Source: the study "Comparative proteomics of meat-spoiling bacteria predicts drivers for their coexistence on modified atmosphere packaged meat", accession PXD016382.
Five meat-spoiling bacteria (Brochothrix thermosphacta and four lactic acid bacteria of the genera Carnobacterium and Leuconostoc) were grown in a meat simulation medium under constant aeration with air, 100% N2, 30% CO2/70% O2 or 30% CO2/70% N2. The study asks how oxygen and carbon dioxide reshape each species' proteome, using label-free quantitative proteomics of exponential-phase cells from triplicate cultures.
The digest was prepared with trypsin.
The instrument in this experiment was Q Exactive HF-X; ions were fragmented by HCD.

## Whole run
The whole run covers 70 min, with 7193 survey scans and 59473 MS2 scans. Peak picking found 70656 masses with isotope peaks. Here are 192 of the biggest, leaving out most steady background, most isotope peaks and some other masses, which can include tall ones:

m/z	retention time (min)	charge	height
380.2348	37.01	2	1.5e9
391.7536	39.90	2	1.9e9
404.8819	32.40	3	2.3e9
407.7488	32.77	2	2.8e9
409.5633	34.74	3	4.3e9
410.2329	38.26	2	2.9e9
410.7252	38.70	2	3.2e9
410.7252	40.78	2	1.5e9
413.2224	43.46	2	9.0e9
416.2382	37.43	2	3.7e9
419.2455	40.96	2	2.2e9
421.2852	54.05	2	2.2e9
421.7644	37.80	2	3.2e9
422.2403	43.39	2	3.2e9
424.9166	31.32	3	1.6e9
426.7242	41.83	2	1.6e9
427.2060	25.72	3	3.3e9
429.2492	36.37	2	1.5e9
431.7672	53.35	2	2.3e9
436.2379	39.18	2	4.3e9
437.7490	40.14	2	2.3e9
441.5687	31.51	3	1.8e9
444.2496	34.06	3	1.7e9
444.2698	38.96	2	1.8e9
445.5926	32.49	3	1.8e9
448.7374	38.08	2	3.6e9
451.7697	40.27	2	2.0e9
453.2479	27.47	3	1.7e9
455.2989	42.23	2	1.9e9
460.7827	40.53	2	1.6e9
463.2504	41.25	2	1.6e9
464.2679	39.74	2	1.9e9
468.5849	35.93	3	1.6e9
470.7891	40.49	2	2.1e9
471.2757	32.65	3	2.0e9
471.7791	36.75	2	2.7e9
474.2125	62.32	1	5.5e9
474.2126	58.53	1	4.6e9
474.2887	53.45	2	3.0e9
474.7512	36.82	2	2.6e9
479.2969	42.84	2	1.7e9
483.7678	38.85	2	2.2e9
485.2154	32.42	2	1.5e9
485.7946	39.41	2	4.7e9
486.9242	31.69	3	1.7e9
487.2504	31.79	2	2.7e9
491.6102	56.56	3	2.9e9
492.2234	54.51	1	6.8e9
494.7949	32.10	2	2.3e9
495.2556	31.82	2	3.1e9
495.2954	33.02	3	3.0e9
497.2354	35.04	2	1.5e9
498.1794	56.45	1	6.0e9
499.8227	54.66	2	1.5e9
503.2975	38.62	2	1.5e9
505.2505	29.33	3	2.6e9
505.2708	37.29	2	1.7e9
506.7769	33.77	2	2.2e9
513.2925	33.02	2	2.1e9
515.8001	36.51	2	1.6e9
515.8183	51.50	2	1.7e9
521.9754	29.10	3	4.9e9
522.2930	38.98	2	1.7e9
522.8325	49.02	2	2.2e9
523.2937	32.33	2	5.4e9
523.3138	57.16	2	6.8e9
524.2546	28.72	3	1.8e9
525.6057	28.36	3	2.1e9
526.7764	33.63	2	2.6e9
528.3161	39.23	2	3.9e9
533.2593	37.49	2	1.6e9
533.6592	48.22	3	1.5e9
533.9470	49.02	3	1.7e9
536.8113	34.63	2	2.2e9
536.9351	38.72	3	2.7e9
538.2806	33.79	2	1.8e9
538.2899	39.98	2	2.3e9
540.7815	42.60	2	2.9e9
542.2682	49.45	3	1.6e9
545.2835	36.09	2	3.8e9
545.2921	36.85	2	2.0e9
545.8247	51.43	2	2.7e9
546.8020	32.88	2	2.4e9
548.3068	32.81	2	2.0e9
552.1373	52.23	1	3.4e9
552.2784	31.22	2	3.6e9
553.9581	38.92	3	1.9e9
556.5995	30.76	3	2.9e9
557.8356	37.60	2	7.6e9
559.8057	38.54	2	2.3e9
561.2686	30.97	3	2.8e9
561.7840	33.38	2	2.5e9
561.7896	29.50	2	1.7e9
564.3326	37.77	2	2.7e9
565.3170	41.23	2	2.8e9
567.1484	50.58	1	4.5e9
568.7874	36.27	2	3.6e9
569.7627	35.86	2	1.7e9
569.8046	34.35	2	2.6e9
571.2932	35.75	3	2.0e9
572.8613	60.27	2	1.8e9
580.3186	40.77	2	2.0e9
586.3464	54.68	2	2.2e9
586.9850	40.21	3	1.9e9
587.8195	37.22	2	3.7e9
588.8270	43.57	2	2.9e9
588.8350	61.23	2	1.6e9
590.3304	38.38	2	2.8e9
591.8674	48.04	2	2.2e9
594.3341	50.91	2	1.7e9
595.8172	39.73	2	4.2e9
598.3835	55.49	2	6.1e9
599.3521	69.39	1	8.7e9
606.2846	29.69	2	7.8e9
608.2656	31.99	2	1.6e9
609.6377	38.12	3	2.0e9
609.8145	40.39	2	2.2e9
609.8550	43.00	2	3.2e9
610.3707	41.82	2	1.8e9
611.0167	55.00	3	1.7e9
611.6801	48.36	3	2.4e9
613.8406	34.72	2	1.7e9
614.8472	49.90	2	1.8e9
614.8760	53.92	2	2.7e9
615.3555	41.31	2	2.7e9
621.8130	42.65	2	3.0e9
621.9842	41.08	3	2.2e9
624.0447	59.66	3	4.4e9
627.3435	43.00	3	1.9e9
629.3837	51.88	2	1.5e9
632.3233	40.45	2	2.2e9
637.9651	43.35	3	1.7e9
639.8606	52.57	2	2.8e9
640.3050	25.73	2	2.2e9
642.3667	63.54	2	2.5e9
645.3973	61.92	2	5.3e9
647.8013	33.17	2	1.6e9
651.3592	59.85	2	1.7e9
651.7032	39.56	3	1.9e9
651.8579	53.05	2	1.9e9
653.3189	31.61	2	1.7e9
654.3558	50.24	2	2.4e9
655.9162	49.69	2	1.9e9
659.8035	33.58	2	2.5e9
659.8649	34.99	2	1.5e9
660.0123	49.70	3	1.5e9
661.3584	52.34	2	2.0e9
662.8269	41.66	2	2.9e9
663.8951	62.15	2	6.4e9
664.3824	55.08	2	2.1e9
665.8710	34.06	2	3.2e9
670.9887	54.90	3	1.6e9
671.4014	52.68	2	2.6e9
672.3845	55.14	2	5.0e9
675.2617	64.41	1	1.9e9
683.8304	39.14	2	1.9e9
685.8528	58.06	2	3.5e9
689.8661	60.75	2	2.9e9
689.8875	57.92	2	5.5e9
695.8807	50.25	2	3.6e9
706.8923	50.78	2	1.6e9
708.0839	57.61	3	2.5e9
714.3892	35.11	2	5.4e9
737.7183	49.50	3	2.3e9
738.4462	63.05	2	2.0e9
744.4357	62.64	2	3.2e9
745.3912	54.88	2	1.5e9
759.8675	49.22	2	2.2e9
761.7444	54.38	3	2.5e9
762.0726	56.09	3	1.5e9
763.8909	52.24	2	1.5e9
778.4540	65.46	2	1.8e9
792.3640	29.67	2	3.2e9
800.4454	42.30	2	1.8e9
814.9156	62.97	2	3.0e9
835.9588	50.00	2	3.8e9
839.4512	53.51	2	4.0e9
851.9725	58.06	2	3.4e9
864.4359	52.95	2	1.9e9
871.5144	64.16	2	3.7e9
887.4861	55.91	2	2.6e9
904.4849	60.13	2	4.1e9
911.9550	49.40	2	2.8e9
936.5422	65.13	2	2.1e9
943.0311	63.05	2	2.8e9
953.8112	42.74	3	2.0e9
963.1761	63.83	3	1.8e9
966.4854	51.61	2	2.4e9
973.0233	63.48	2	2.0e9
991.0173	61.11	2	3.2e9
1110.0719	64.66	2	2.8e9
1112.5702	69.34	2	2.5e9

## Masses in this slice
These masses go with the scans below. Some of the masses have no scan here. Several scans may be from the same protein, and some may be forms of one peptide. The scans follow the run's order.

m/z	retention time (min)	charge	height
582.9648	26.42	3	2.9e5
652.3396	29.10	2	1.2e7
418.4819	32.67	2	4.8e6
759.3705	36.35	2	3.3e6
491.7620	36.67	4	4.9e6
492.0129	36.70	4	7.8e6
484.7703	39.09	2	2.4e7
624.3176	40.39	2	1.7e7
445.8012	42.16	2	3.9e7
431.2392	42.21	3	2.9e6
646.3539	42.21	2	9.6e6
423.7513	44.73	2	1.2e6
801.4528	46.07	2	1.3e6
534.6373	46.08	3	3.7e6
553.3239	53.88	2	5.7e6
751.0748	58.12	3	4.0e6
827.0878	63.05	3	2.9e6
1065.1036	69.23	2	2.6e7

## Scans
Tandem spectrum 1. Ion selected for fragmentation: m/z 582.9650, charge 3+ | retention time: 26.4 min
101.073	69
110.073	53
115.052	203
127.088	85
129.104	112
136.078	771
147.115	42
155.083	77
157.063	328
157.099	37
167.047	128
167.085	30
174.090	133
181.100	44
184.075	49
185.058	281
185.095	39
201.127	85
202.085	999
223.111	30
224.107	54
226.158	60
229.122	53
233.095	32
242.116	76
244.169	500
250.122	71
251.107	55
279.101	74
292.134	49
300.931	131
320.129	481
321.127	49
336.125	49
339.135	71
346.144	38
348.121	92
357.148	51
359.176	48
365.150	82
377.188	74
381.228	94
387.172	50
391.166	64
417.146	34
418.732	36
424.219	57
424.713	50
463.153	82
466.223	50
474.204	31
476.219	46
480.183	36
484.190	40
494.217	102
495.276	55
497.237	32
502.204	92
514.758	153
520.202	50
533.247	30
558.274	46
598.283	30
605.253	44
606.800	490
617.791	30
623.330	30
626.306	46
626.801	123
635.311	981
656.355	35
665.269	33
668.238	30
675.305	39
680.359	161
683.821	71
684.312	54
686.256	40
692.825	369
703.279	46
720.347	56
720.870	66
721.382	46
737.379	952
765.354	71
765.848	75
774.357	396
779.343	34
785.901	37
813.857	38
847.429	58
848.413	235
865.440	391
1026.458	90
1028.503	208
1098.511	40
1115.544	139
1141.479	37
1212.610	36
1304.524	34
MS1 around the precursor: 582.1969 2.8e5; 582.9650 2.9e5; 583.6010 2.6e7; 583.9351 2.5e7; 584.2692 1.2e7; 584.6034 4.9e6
What it could be: unassigned

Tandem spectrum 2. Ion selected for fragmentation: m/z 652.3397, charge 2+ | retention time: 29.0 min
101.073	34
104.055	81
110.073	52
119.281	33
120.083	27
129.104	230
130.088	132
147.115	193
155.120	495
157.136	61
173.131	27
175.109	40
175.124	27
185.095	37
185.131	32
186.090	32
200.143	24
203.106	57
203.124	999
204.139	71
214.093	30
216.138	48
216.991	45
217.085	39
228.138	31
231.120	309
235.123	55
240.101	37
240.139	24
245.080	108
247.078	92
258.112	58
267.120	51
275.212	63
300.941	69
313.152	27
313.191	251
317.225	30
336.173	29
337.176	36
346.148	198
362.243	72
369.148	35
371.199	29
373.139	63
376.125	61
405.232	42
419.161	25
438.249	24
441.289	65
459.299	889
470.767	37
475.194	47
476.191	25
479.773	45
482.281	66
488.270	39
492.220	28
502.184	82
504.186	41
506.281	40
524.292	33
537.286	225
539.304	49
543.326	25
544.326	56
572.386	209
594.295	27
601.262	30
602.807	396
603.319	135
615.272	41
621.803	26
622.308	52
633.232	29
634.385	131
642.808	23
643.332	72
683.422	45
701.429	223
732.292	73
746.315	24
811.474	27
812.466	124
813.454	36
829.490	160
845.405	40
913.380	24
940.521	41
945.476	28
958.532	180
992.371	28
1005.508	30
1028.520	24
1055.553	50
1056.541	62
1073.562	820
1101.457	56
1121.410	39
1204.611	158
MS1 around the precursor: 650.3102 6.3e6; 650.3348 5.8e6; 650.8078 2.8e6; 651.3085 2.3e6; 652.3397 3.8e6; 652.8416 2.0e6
What it could be:
1. VMDEQELPSKK, almost certain
Fragment assignments:
147.115  y1
275.212  y2
362.243  y3
459.299  y4
572.386  y5
701.429  y6
829.490  y7
958.532  y8
479.773  y8 2+
1073.562  y9
537.286  y9 2+
1204.611  y10
602.807  y10 2+
231.120  b2
346.148  b3
475.194  b4
732.292  b6
129.104  y1-H2O
130.088  y1-NH3
441.289  y4-H2O
683.422  y6-H2O
811.474  y7-H2O
812.466  y7-NH3
940.521  y8-H2O
470.767  y8-H2O 2+
1055.553  y9-H2O
1056.541  y9-NH3
594.295  y10-NH3 2+
203.124  a2
643.332  p-H2O 2+
185.095  int. PS
216.138  int. SK
217.085  int. DE-CO
240.101  int. EQ-H2O
245.080  int. DE
247.078  int. MD
258.112  int. EQ
313.191  int. PSK
371.199  int. QEL
373.139  int. DEQ
376.125  int. MDE
502.184  int. DEQE
504.186  int. MDEQ
101.073  immonium Q
104.055  immonium M

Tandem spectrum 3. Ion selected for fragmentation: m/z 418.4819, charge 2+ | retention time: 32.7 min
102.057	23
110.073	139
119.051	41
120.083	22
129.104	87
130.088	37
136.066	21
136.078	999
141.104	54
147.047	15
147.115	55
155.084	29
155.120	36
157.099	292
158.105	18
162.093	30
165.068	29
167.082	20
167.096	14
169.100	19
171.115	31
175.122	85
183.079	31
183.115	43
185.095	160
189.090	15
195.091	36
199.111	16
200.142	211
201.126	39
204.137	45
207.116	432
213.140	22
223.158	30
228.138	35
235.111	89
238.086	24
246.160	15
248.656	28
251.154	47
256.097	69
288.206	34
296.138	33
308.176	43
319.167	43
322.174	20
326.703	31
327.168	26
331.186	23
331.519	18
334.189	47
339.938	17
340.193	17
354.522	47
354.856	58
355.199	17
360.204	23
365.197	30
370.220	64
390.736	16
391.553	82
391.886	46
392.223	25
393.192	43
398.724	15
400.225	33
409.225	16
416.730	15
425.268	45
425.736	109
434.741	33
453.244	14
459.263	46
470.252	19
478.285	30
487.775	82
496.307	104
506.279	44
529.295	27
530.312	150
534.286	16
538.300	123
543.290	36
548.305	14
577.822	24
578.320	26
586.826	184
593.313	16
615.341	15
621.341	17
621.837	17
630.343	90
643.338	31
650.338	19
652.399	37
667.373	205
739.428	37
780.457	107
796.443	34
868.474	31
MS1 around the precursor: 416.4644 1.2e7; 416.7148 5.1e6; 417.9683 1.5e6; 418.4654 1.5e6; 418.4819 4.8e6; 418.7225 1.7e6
What it could be: no reliable match

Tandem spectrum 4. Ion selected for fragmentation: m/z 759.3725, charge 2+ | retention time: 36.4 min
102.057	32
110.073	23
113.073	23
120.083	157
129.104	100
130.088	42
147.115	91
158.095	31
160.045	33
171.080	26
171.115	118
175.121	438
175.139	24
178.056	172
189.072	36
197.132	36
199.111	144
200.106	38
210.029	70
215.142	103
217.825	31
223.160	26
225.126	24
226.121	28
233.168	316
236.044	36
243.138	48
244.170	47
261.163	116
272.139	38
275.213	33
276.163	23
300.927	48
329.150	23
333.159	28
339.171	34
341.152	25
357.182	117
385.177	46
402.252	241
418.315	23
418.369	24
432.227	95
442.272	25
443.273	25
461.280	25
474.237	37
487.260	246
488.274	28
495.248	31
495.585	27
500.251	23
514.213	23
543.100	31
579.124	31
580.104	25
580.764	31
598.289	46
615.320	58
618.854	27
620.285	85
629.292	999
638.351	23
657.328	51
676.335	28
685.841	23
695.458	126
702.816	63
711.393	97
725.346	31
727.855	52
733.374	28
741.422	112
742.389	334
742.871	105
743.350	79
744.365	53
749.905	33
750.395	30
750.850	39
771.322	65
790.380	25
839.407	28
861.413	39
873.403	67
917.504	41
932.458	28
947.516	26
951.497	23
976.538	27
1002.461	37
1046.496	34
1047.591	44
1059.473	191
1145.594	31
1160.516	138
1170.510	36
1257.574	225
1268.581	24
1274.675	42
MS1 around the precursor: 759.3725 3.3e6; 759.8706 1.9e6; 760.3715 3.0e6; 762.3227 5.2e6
What it could be:
1. LFPTGEEEQPNEK, almost certain
Fragment assignments:
147.115  y1
276.163  y2
487.260  y4
615.320  y5
744.365  y6
873.403  y7
1002.461  y8
1059.473  y9
1160.516  y10
580.764  y10 2+
1257.574  y11
629.292  y11 2+
702.816  y12 2+
261.163  b2
129.104  y1-H2O
130.088  y1-NH3
598.289  y5-NH3
620.285  y11-H2O 2+
233.168  a2
750.850  p-NH3 2+
341.152  int. PNE
385.177  int. PTGE
102.057  immonium E
120.083  immonium F

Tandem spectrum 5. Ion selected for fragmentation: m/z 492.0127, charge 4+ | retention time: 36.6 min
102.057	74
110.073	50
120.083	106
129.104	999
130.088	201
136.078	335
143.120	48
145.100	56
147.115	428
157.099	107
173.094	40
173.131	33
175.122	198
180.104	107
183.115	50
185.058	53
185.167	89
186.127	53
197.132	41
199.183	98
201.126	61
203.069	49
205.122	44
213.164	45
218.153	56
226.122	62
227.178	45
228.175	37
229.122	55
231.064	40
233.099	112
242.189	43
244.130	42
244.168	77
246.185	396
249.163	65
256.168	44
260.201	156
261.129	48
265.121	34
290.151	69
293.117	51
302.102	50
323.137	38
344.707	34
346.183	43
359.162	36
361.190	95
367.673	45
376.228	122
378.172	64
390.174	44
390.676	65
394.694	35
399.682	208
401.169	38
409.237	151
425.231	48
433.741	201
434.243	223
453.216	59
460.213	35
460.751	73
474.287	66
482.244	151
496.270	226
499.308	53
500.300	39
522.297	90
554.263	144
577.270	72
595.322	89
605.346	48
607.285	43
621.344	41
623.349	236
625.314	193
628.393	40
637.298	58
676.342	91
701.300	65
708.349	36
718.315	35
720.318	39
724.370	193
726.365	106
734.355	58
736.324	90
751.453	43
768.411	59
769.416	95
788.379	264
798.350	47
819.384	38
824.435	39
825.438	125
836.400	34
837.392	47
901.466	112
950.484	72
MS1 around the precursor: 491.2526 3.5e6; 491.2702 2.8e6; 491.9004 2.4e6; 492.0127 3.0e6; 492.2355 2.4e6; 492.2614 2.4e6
What it could be:
1. LNQHQETVILYESPHR selected as M+1, highly likely
Fragment assignments:
175.122  y1
409.237  y3
205.122  y3 2+
496.270  y4
625.314  y5
788.379  y6
394.694  y6 2+
901.466  y7
950.484  b8
726.365  b12-NH3 2+
102.057  immonium E
110.073  immonium H
136.078  immonium Y

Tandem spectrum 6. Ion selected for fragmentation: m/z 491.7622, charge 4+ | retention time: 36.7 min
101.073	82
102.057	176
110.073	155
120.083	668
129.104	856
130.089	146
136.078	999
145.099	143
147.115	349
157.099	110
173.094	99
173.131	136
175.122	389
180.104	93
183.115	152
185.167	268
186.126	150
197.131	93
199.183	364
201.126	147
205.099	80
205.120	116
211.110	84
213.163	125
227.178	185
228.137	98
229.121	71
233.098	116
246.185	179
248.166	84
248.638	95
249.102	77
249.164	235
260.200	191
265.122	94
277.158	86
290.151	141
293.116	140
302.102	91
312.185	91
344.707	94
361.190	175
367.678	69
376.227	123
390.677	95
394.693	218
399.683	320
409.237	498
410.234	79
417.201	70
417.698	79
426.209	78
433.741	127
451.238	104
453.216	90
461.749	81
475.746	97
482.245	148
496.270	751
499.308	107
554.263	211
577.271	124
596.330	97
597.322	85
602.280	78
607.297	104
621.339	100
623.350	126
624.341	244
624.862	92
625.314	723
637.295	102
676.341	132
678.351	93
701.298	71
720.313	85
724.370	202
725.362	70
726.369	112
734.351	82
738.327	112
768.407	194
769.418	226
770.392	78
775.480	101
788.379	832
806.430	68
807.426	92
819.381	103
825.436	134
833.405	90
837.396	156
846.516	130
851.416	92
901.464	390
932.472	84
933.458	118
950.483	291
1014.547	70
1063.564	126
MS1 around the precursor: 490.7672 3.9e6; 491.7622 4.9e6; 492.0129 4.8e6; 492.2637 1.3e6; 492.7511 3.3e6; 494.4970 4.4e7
What it could be:
1. LNQHQETVILYESPHR, almost certain
Fragment assignments:
175.122  y1
312.185  y2
409.237  y3
205.120  y3 2+
496.270  y4
248.638  y4 2+
625.314  y5
788.379  y6
394.693  y6 2+
901.464  y7
451.238  y7 2+
1014.547  y8
228.137  b2
851.416  b7
426.209  b7 2+
950.483  b8
475.746  b8 2+
1063.564  b9
607.297  y5-H2O
211.110  b2-NH3
833.405  b7-H2O
417.201  b7-H2O 2+
417.698  b7-NH3 2+
932.472  b8-H2O
933.458  b8-NH3
726.369  b12-NH3 2+
101.073  immonium Q
102.057  immonium E
110.073  immonium H
136.078  immonium Y

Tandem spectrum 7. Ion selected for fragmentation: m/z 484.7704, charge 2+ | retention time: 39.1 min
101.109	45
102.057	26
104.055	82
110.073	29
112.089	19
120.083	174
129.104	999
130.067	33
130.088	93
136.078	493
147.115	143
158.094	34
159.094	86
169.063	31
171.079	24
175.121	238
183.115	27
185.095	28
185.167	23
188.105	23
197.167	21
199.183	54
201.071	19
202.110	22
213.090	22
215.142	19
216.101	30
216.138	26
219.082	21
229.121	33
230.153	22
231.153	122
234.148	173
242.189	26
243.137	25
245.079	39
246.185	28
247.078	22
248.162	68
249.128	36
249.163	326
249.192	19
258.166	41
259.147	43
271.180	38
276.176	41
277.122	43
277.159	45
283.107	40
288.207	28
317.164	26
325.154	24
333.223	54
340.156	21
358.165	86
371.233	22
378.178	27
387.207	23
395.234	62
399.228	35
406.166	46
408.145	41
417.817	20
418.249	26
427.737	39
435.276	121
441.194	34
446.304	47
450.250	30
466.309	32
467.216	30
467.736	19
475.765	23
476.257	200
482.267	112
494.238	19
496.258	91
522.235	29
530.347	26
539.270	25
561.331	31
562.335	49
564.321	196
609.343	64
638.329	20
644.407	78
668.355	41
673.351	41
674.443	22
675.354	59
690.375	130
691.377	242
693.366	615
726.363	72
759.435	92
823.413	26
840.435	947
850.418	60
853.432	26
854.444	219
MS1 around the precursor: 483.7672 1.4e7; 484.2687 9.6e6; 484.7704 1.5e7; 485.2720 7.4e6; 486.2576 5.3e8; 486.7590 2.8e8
What it could be:
1. KFEEFLR, more likely than not
2. KFEEFIR, less likely
Fragment assignments, taking the likeliest candidate:
175.121  y1
288.207  y2
435.276  y3
564.321  y4
693.366  y5
840.435  y6
276.176  b2
158.094  y1-NH3
271.180  y2-NH3
418.249  y3-NH3
675.354  y5-H2O
823.413  y6-NH3
258.166  b2-H2O
259.147  b2-NH3
387.207  b3-H2O
101.109  a1
475.765  p-H2O 2+
476.257  p-NH3 2+
406.166  int. FEE
102.057  immonium E
112.089  immonium R-NH3
120.083  immonium F

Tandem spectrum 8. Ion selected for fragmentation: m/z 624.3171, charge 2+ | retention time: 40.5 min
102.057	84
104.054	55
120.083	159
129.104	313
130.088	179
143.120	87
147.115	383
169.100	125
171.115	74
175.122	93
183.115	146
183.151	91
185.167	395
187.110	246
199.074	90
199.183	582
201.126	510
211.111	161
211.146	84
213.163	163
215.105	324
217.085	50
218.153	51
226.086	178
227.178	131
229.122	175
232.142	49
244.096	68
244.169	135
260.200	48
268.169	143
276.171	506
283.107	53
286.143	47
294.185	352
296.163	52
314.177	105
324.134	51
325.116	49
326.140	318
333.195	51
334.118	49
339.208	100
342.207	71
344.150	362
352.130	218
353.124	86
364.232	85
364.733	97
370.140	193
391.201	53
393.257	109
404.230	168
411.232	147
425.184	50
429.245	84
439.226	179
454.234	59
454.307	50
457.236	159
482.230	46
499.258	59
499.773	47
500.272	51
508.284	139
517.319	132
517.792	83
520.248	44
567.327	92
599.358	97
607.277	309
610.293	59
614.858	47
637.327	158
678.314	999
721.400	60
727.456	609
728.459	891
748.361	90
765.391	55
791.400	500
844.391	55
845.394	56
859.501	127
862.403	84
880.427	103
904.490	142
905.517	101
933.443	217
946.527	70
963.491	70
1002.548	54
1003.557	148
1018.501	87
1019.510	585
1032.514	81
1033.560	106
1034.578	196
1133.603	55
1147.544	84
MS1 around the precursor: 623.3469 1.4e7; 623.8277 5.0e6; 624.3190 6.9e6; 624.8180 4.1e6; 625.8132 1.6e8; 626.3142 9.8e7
What it could be:
1. EVDLIASEDTR, almost certain
Fragment assignments:
175.122  y1
276.171  y2
391.201  y3
520.248  y4
607.277  y5
678.314  y6
791.400  y7
904.490  y8
1019.510  y9
229.122  b2
344.150  b3
457.236  b4
211.111  b2-H2O
326.140  b3-H2O
439.226  b4-H2O
102.057  a1
201.126  a2
342.207  int. DLI
Probably mixed in: ENGSMPIIATGR (2+, m/z 623.32): y2 232.142, b2 244.096, y3 333.195, y4 404.230, y5 517.319, y7 727.456, y10 1002.548

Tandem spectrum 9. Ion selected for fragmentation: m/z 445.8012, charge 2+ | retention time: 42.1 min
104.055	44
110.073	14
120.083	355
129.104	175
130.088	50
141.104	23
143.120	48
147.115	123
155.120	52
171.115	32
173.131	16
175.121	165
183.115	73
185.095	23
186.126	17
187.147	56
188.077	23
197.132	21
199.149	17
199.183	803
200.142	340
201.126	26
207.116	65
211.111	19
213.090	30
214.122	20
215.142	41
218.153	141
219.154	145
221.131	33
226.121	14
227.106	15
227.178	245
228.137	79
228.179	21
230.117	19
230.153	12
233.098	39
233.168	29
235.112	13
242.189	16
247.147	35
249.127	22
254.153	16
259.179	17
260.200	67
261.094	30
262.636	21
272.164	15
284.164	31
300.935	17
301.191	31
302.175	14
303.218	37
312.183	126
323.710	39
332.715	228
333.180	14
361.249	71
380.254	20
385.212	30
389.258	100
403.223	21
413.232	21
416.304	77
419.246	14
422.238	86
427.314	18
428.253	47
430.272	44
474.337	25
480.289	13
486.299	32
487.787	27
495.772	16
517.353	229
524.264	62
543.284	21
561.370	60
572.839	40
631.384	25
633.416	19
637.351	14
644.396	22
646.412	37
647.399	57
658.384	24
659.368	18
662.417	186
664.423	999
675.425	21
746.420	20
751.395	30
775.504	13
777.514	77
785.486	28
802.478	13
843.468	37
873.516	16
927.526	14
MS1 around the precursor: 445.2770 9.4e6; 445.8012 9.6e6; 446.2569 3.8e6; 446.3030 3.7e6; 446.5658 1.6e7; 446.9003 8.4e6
What it could be:
1. LIFTLKR, highly likely
2. ILFRTIK, less likely
Fragment assignments, taking the likeliest candidate:
175.121  y1
303.218  y2
416.304  y3
517.353  y4
259.179  y4 2+
664.423  y5
332.715  y5 2+
777.514  y6
389.258  y6 2+
227.178  b2
646.412  y5-H2O
647.399  y5-NH3
323.710  y5-H2O 2+
380.254  y6-H2O 2+
199.183  a2
187.147  int. TL-CO
197.132  int. TL-H2O
215.142  int. TL
221.131  int. FT-CO
242.189  int. LK
249.127  int. FT
120.083  immonium F

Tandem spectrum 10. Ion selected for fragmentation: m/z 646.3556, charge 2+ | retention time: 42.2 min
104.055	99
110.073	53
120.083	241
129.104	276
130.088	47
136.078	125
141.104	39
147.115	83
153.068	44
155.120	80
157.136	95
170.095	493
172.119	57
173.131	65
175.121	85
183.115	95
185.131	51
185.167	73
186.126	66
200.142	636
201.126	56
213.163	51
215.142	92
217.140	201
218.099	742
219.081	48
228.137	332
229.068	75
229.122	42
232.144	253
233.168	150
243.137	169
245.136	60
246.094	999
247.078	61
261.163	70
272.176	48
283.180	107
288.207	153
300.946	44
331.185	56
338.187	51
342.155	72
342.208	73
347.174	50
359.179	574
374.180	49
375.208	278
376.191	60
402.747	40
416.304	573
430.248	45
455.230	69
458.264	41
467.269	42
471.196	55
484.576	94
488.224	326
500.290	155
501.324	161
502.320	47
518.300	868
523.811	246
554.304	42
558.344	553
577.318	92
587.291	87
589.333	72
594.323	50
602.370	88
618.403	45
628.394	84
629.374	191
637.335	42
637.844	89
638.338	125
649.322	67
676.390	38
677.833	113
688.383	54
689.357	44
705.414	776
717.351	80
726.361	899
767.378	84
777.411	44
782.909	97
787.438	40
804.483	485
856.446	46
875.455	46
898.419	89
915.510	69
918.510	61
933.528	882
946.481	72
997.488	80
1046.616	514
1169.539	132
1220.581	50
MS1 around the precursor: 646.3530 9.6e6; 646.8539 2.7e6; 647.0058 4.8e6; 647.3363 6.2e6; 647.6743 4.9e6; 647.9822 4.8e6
What it could be:
1. NMIEVFGPTRK, almost certain
Fragment assignments:
147.115  y1
501.324  y4
558.344  y5
705.414  y6
804.483  y7
402.747  y7 2+
933.528  y8
467.269  y8 2+
1046.616  y9
523.811  y9 2+
589.333  y10 2+
246.094  b2
359.179  b3
488.224  b4
587.291  b5
129.104  y1-H2O
130.088  y1-NH3
688.383  y6-NH3
915.510  y8-H2O
458.264  y8-H2O 2+
229.068  b2-NH3
342.155  b3-NH3
471.196  b4-NH3
218.099  a2
331.185  a3
637.844  p-NH3 2+
201.126  int. EV-CO
215.142  int. IE-CO
217.140  int. MI-CO
229.122  int. EV
243.137  int. IE
245.136  int. MI
342.208  int. IEV
374.180  int. MIE
376.191  int. EVF
104.055  immonium M
120.083  immonium F
Probably mixed in: NIFIPGKGDVMEYKDGR (3+, m/z 647.01): y1 175.121, b2 228.137, y2 232.144, y3 347.174, b3 375.208, y5 638.338, y6 767.378, y7 898.419, y8 997.488, y10 1169.539

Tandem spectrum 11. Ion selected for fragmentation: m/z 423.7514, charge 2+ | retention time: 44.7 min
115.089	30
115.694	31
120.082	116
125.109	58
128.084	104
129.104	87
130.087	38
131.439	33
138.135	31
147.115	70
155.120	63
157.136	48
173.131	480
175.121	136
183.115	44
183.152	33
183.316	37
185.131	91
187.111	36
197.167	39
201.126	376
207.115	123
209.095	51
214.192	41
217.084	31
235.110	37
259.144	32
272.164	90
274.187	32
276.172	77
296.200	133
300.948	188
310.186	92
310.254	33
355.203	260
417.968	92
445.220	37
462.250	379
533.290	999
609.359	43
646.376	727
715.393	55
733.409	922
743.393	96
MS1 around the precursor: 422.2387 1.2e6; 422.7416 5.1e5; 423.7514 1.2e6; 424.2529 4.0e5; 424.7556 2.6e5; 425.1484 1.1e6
What it could be:
1. LSIAWTR, almost certain
Fragment assignments:
175.121  y1
276.172  y2
462.250  y3
533.290  y4
646.376  y5
733.409  y6
201.126  b2
259.144  y2-NH3
445.220  y3-NH3
715.393  y6-H2O
183.115  b2-H2O
296.200  b3-H2O
173.131  a2
157.136  int. IA-CO
185.131  int. IA
272.164  int. SIA

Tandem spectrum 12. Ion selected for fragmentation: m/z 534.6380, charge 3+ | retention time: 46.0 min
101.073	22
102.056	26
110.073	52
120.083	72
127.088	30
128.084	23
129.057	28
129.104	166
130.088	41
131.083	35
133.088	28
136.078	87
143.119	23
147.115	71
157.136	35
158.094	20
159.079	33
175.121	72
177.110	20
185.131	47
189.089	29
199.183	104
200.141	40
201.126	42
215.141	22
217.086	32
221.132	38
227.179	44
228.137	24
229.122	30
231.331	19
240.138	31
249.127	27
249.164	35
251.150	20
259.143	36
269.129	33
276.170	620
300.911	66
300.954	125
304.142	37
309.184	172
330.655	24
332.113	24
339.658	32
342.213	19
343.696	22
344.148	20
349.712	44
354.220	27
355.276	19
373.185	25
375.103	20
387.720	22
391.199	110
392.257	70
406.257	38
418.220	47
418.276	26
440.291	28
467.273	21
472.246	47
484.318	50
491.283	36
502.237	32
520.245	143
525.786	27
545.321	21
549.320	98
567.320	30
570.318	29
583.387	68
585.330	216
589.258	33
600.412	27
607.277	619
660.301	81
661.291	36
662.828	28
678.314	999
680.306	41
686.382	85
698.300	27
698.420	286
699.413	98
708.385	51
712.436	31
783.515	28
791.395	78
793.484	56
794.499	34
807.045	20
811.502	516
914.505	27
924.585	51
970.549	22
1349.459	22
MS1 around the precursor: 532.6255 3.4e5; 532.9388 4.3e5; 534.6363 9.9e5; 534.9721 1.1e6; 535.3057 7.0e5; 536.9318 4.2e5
Compared with scan 8, this peptide measures about 354.27 Da heavier. Recurring here: scan 8's y1, y2, y3, y4, y5, y6 and y7. Moved by the same mass: that scan's b2 to 583.387 (b5 here), b3 to 698.420 (b6 here), b4 to 811.502 (b7 here).
What it could be:
1. LLKEVDLIASEDTR, almost certain
Fragment assignments:
175.121  y1
276.170  y2
391.199  y3
520.245  y4
607.277  y5
304.142  y5 2+
678.314  y6
339.658  y6 2+
791.395  y7
227.179  b2
355.276  b3
484.318  b4
583.387  b5
698.420  b6
349.712  b6 2+
811.502  b7
406.257  b7 2+
924.585  b8
158.094  y1-NH3
259.143  y2-NH3
373.185  y3-H2O
502.237  y4-H2O
589.258  y5-H2O
660.301  y6-H2O
661.291  y6-NH3
330.655  y6-H2O 2+
793.484  b7-H2O
199.183  a2
131.083  int. AS-CO
157.136  int. IA-CO
159.079  int. AS
185.131  int. IA
189.089  int. SE-CO
201.126  int. EV-CO
217.086  int. SE
229.122  int. EV
332.113  int. SED
344.148  int. EVD
472.246  int. KEVD
102.056  immonium E

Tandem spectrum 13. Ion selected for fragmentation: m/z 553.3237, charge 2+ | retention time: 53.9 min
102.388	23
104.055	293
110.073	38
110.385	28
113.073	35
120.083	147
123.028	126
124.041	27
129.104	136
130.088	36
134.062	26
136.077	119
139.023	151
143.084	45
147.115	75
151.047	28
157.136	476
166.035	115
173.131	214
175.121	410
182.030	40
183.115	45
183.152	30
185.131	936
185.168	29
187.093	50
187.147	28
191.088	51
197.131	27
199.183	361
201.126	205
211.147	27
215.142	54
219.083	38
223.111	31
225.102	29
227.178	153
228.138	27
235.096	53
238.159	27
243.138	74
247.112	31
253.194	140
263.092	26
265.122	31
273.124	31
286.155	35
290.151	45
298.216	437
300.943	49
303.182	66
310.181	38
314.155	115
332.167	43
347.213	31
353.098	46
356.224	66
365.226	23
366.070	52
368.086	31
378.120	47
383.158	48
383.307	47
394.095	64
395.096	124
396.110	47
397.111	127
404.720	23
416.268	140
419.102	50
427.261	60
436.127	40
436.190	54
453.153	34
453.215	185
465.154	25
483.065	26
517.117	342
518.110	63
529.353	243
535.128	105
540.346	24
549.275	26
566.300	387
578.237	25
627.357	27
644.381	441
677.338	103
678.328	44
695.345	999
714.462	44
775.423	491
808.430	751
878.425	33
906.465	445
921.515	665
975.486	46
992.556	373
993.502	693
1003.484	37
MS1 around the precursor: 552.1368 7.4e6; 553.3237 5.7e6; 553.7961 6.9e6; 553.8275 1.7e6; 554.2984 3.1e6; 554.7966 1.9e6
What it could be:
1. IALIELYDR, almost certain
Fragment assignments:
175.121  y1
290.151  y2
453.215  y3
566.300  y4
695.345  y5
808.430  y6
404.720  y6 2+
921.515  y7
992.556  y8
185.131  b2
298.216  b3
540.346  b5
273.124  y2-NH3
436.190  y3-NH3
549.275  y4-NH3
677.338  y5-H2O
157.136  a2
199.183  int. LI-CO
215.142  int. IE-CO
227.178  int. LI
243.138  int. IE
356.224  int. LIE
427.261  int. ALIE
136.077  immonium Y
Probably mixed in: ISMMDIIQR (2+, m/z 553.80): b2 201.126, y2 303.182, b3 332.167, y3 416.268, y4 529.353, b5 578.237, y5 644.381, y6 775.423, y7 906.465, y8 993.502

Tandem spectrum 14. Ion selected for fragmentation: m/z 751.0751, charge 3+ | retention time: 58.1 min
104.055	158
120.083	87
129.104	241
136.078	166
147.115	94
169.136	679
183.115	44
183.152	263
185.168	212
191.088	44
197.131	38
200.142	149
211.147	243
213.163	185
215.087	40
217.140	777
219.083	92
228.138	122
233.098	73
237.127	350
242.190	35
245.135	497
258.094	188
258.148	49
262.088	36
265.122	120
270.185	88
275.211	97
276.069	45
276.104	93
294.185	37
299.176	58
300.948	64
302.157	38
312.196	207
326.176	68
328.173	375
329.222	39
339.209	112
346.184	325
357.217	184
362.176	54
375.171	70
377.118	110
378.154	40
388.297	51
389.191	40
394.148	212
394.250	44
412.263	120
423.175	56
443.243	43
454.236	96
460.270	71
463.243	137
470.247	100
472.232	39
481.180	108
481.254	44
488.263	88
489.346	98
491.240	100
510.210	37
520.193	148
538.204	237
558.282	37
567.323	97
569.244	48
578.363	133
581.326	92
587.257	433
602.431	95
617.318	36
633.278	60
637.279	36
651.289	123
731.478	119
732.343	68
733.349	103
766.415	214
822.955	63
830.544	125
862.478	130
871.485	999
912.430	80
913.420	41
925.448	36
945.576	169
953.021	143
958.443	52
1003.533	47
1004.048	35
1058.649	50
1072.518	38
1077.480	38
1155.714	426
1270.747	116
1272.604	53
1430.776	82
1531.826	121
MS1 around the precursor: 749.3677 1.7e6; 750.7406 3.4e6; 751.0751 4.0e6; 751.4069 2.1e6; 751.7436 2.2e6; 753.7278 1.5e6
What it could be:
1. LMTYPLTC(cam)DPLDVELTLKK selected as M+1, almost certain
Fragment assignments:
147.115  y1
275.211  y2
388.297  y3
489.346  y4
602.431  y5
731.478  y6
830.544  y7
945.576  y8
1155.714  y10
578.363  y10 2+
1270.747  y11
1430.776  y12
1531.826  y13
766.415  y13 2+
822.955  y14 2+
871.485  y15 2+
953.021  y16 2+
245.135  b2
346.184  b3
129.104  y1-H2O
862.478  y15-H2O 2+
328.173  b3-H2O
491.240  b4-H2O
1077.480  b9-H2O
217.140  a2
183.152  int. PL-CO
211.147  int. PL
215.087  int. MT-H2O
233.098  int. MT
237.127  int. TY-CO
242.190  int. LK
262.088  int. TC(cam)
265.122  int. TY
276.069  int. C(cam)D
294.185  int. PLT-H2O
312.196  int. PLT
326.176  int. DPL
362.176  int. TYP
377.118  int. TC(cam)D
472.232  int. PLTC(cam)
587.257  int. PLTC(cam)D
104.055  immonium M
136.078  immonium Y

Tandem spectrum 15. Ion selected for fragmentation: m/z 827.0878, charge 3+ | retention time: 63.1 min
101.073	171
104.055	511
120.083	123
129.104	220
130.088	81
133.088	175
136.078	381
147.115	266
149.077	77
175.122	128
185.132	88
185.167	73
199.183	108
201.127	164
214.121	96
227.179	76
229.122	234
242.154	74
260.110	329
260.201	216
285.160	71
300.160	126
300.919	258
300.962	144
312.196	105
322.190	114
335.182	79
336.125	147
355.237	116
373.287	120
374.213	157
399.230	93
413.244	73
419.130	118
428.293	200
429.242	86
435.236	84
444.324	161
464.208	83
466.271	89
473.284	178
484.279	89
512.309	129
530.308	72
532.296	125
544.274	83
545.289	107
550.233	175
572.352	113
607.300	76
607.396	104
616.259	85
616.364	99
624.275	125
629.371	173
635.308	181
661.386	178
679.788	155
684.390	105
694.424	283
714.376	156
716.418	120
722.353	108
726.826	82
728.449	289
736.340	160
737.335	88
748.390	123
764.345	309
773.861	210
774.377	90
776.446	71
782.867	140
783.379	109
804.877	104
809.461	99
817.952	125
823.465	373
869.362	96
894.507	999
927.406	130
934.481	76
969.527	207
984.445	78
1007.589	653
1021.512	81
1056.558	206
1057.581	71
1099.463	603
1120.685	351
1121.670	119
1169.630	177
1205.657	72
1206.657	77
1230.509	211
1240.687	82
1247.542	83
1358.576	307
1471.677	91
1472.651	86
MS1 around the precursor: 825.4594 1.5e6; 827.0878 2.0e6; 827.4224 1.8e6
What it could be: none found

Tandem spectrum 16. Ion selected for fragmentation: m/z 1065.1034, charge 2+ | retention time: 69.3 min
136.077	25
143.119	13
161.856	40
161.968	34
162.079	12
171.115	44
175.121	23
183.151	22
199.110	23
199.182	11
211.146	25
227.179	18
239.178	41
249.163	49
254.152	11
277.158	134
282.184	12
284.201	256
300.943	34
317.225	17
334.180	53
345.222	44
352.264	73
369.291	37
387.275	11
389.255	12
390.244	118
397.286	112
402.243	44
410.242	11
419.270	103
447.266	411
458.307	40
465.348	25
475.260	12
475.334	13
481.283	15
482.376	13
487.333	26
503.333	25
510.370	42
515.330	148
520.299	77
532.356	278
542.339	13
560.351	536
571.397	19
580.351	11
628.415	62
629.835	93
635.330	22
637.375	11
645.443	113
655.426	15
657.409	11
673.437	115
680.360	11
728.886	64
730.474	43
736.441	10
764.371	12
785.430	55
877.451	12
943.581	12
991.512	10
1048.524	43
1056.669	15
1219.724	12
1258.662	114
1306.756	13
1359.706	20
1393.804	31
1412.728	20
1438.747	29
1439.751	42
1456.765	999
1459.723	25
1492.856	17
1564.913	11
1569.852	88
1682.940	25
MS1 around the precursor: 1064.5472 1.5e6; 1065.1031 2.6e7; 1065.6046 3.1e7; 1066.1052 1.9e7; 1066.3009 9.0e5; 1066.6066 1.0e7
What it could be:
1. GILYLIPTPIGNLEDMTLR, almost certain
Fragment assignments:
175.121  y1
389.255  y3
520.299  y4
635.330  y5
764.371  y6
877.451  y7
1048.524  y9
1258.662  y11
629.835  y11 2+
1359.706  y12
680.360  y12 2+
1456.765  y13
728.886  y13 2+
1569.852  y14
785.430  y14 2+
1682.940  y15
171.115  b2
284.201  b3
447.266  b4
560.351  b5
673.437  b6
1438.747  y13-H2O
1439.751  y13-NH3
542.339  b5-H2O
655.426  b6-H2O
143.119  a2
419.270  a4
532.356  a5
645.443  a6
183.151  int. IP-CO
199.110  int. PT
199.182  int. IL-CO
211.146  int. IP
227.179  int. IL
249.163  int. LY-CO
277.158  int. LY
390.244  int. ILY
503.333  int. ILYL
136.077  immonium Y
Probably mixed in: GVPIAQAVSSYLNVPFVIVR (2+, m/z 1065.12): b3 254.152, y3 387.275, b7 637.375, y6 730.474, b8 736.441, y8 943.581, y9 1056.669, y12 1393.804

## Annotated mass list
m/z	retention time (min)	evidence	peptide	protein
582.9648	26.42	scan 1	no label	-
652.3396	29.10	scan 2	VMDEQELPSKK	rsmI
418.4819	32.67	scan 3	no label	-
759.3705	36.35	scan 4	LFPTGEEEQPNEK	Beta-glucosidase (A0A4R9CJ32)
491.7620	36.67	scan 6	LNQHQETVILYESPHR	rsmI
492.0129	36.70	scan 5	LNQHQETVILYESPHR selected as M+1	rsmI
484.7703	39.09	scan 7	KFEEFLR (I or L uncertain)	rsmI
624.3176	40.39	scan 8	EVDLIASEDTR	rsmI
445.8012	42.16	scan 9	LIFTLKR	-
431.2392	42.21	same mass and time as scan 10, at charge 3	NMIEVFGPTRK	rsmI
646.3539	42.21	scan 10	NMIEVFGPTRK	rsmI
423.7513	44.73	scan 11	LSIAWTR	Beta-glucosidase (A0A4R9CJ32)
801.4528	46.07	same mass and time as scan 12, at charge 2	LLKEVDLIASEDTR	rsmI
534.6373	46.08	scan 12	LLKEVDLIASEDTR	rsmI
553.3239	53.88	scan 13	IALIELYDR	Beta-glucosidase (A0A4R9CJ32)
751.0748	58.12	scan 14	LMTYPLTC(cam)DPLDVELTLKK selected as M+1	Beta-glucosidase (A0A4R9CJ32)
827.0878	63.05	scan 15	no label	-
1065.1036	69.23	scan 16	GILYLIPTPIGNLEDMTLR	rsmI

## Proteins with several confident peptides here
- Scans 2, 5, 6, 7, 8, 10, 12 and 16: 7 peptides of Ribosomal RNA small subunit methyltransferase I (rsmI, A0AAW8R5R4). These scans cover residues 14-32, 36-49, 161-176, 183-193, 203-209 and 259-269 of its 292 residues.
- Scans 4, 11, 13 and 14: 4 peptides of Beta-glucosidase (CKN69_04220, A0A4R9CJ32). These scans cover residues 102-121, 254-272 and 369-377 of its 488 residues.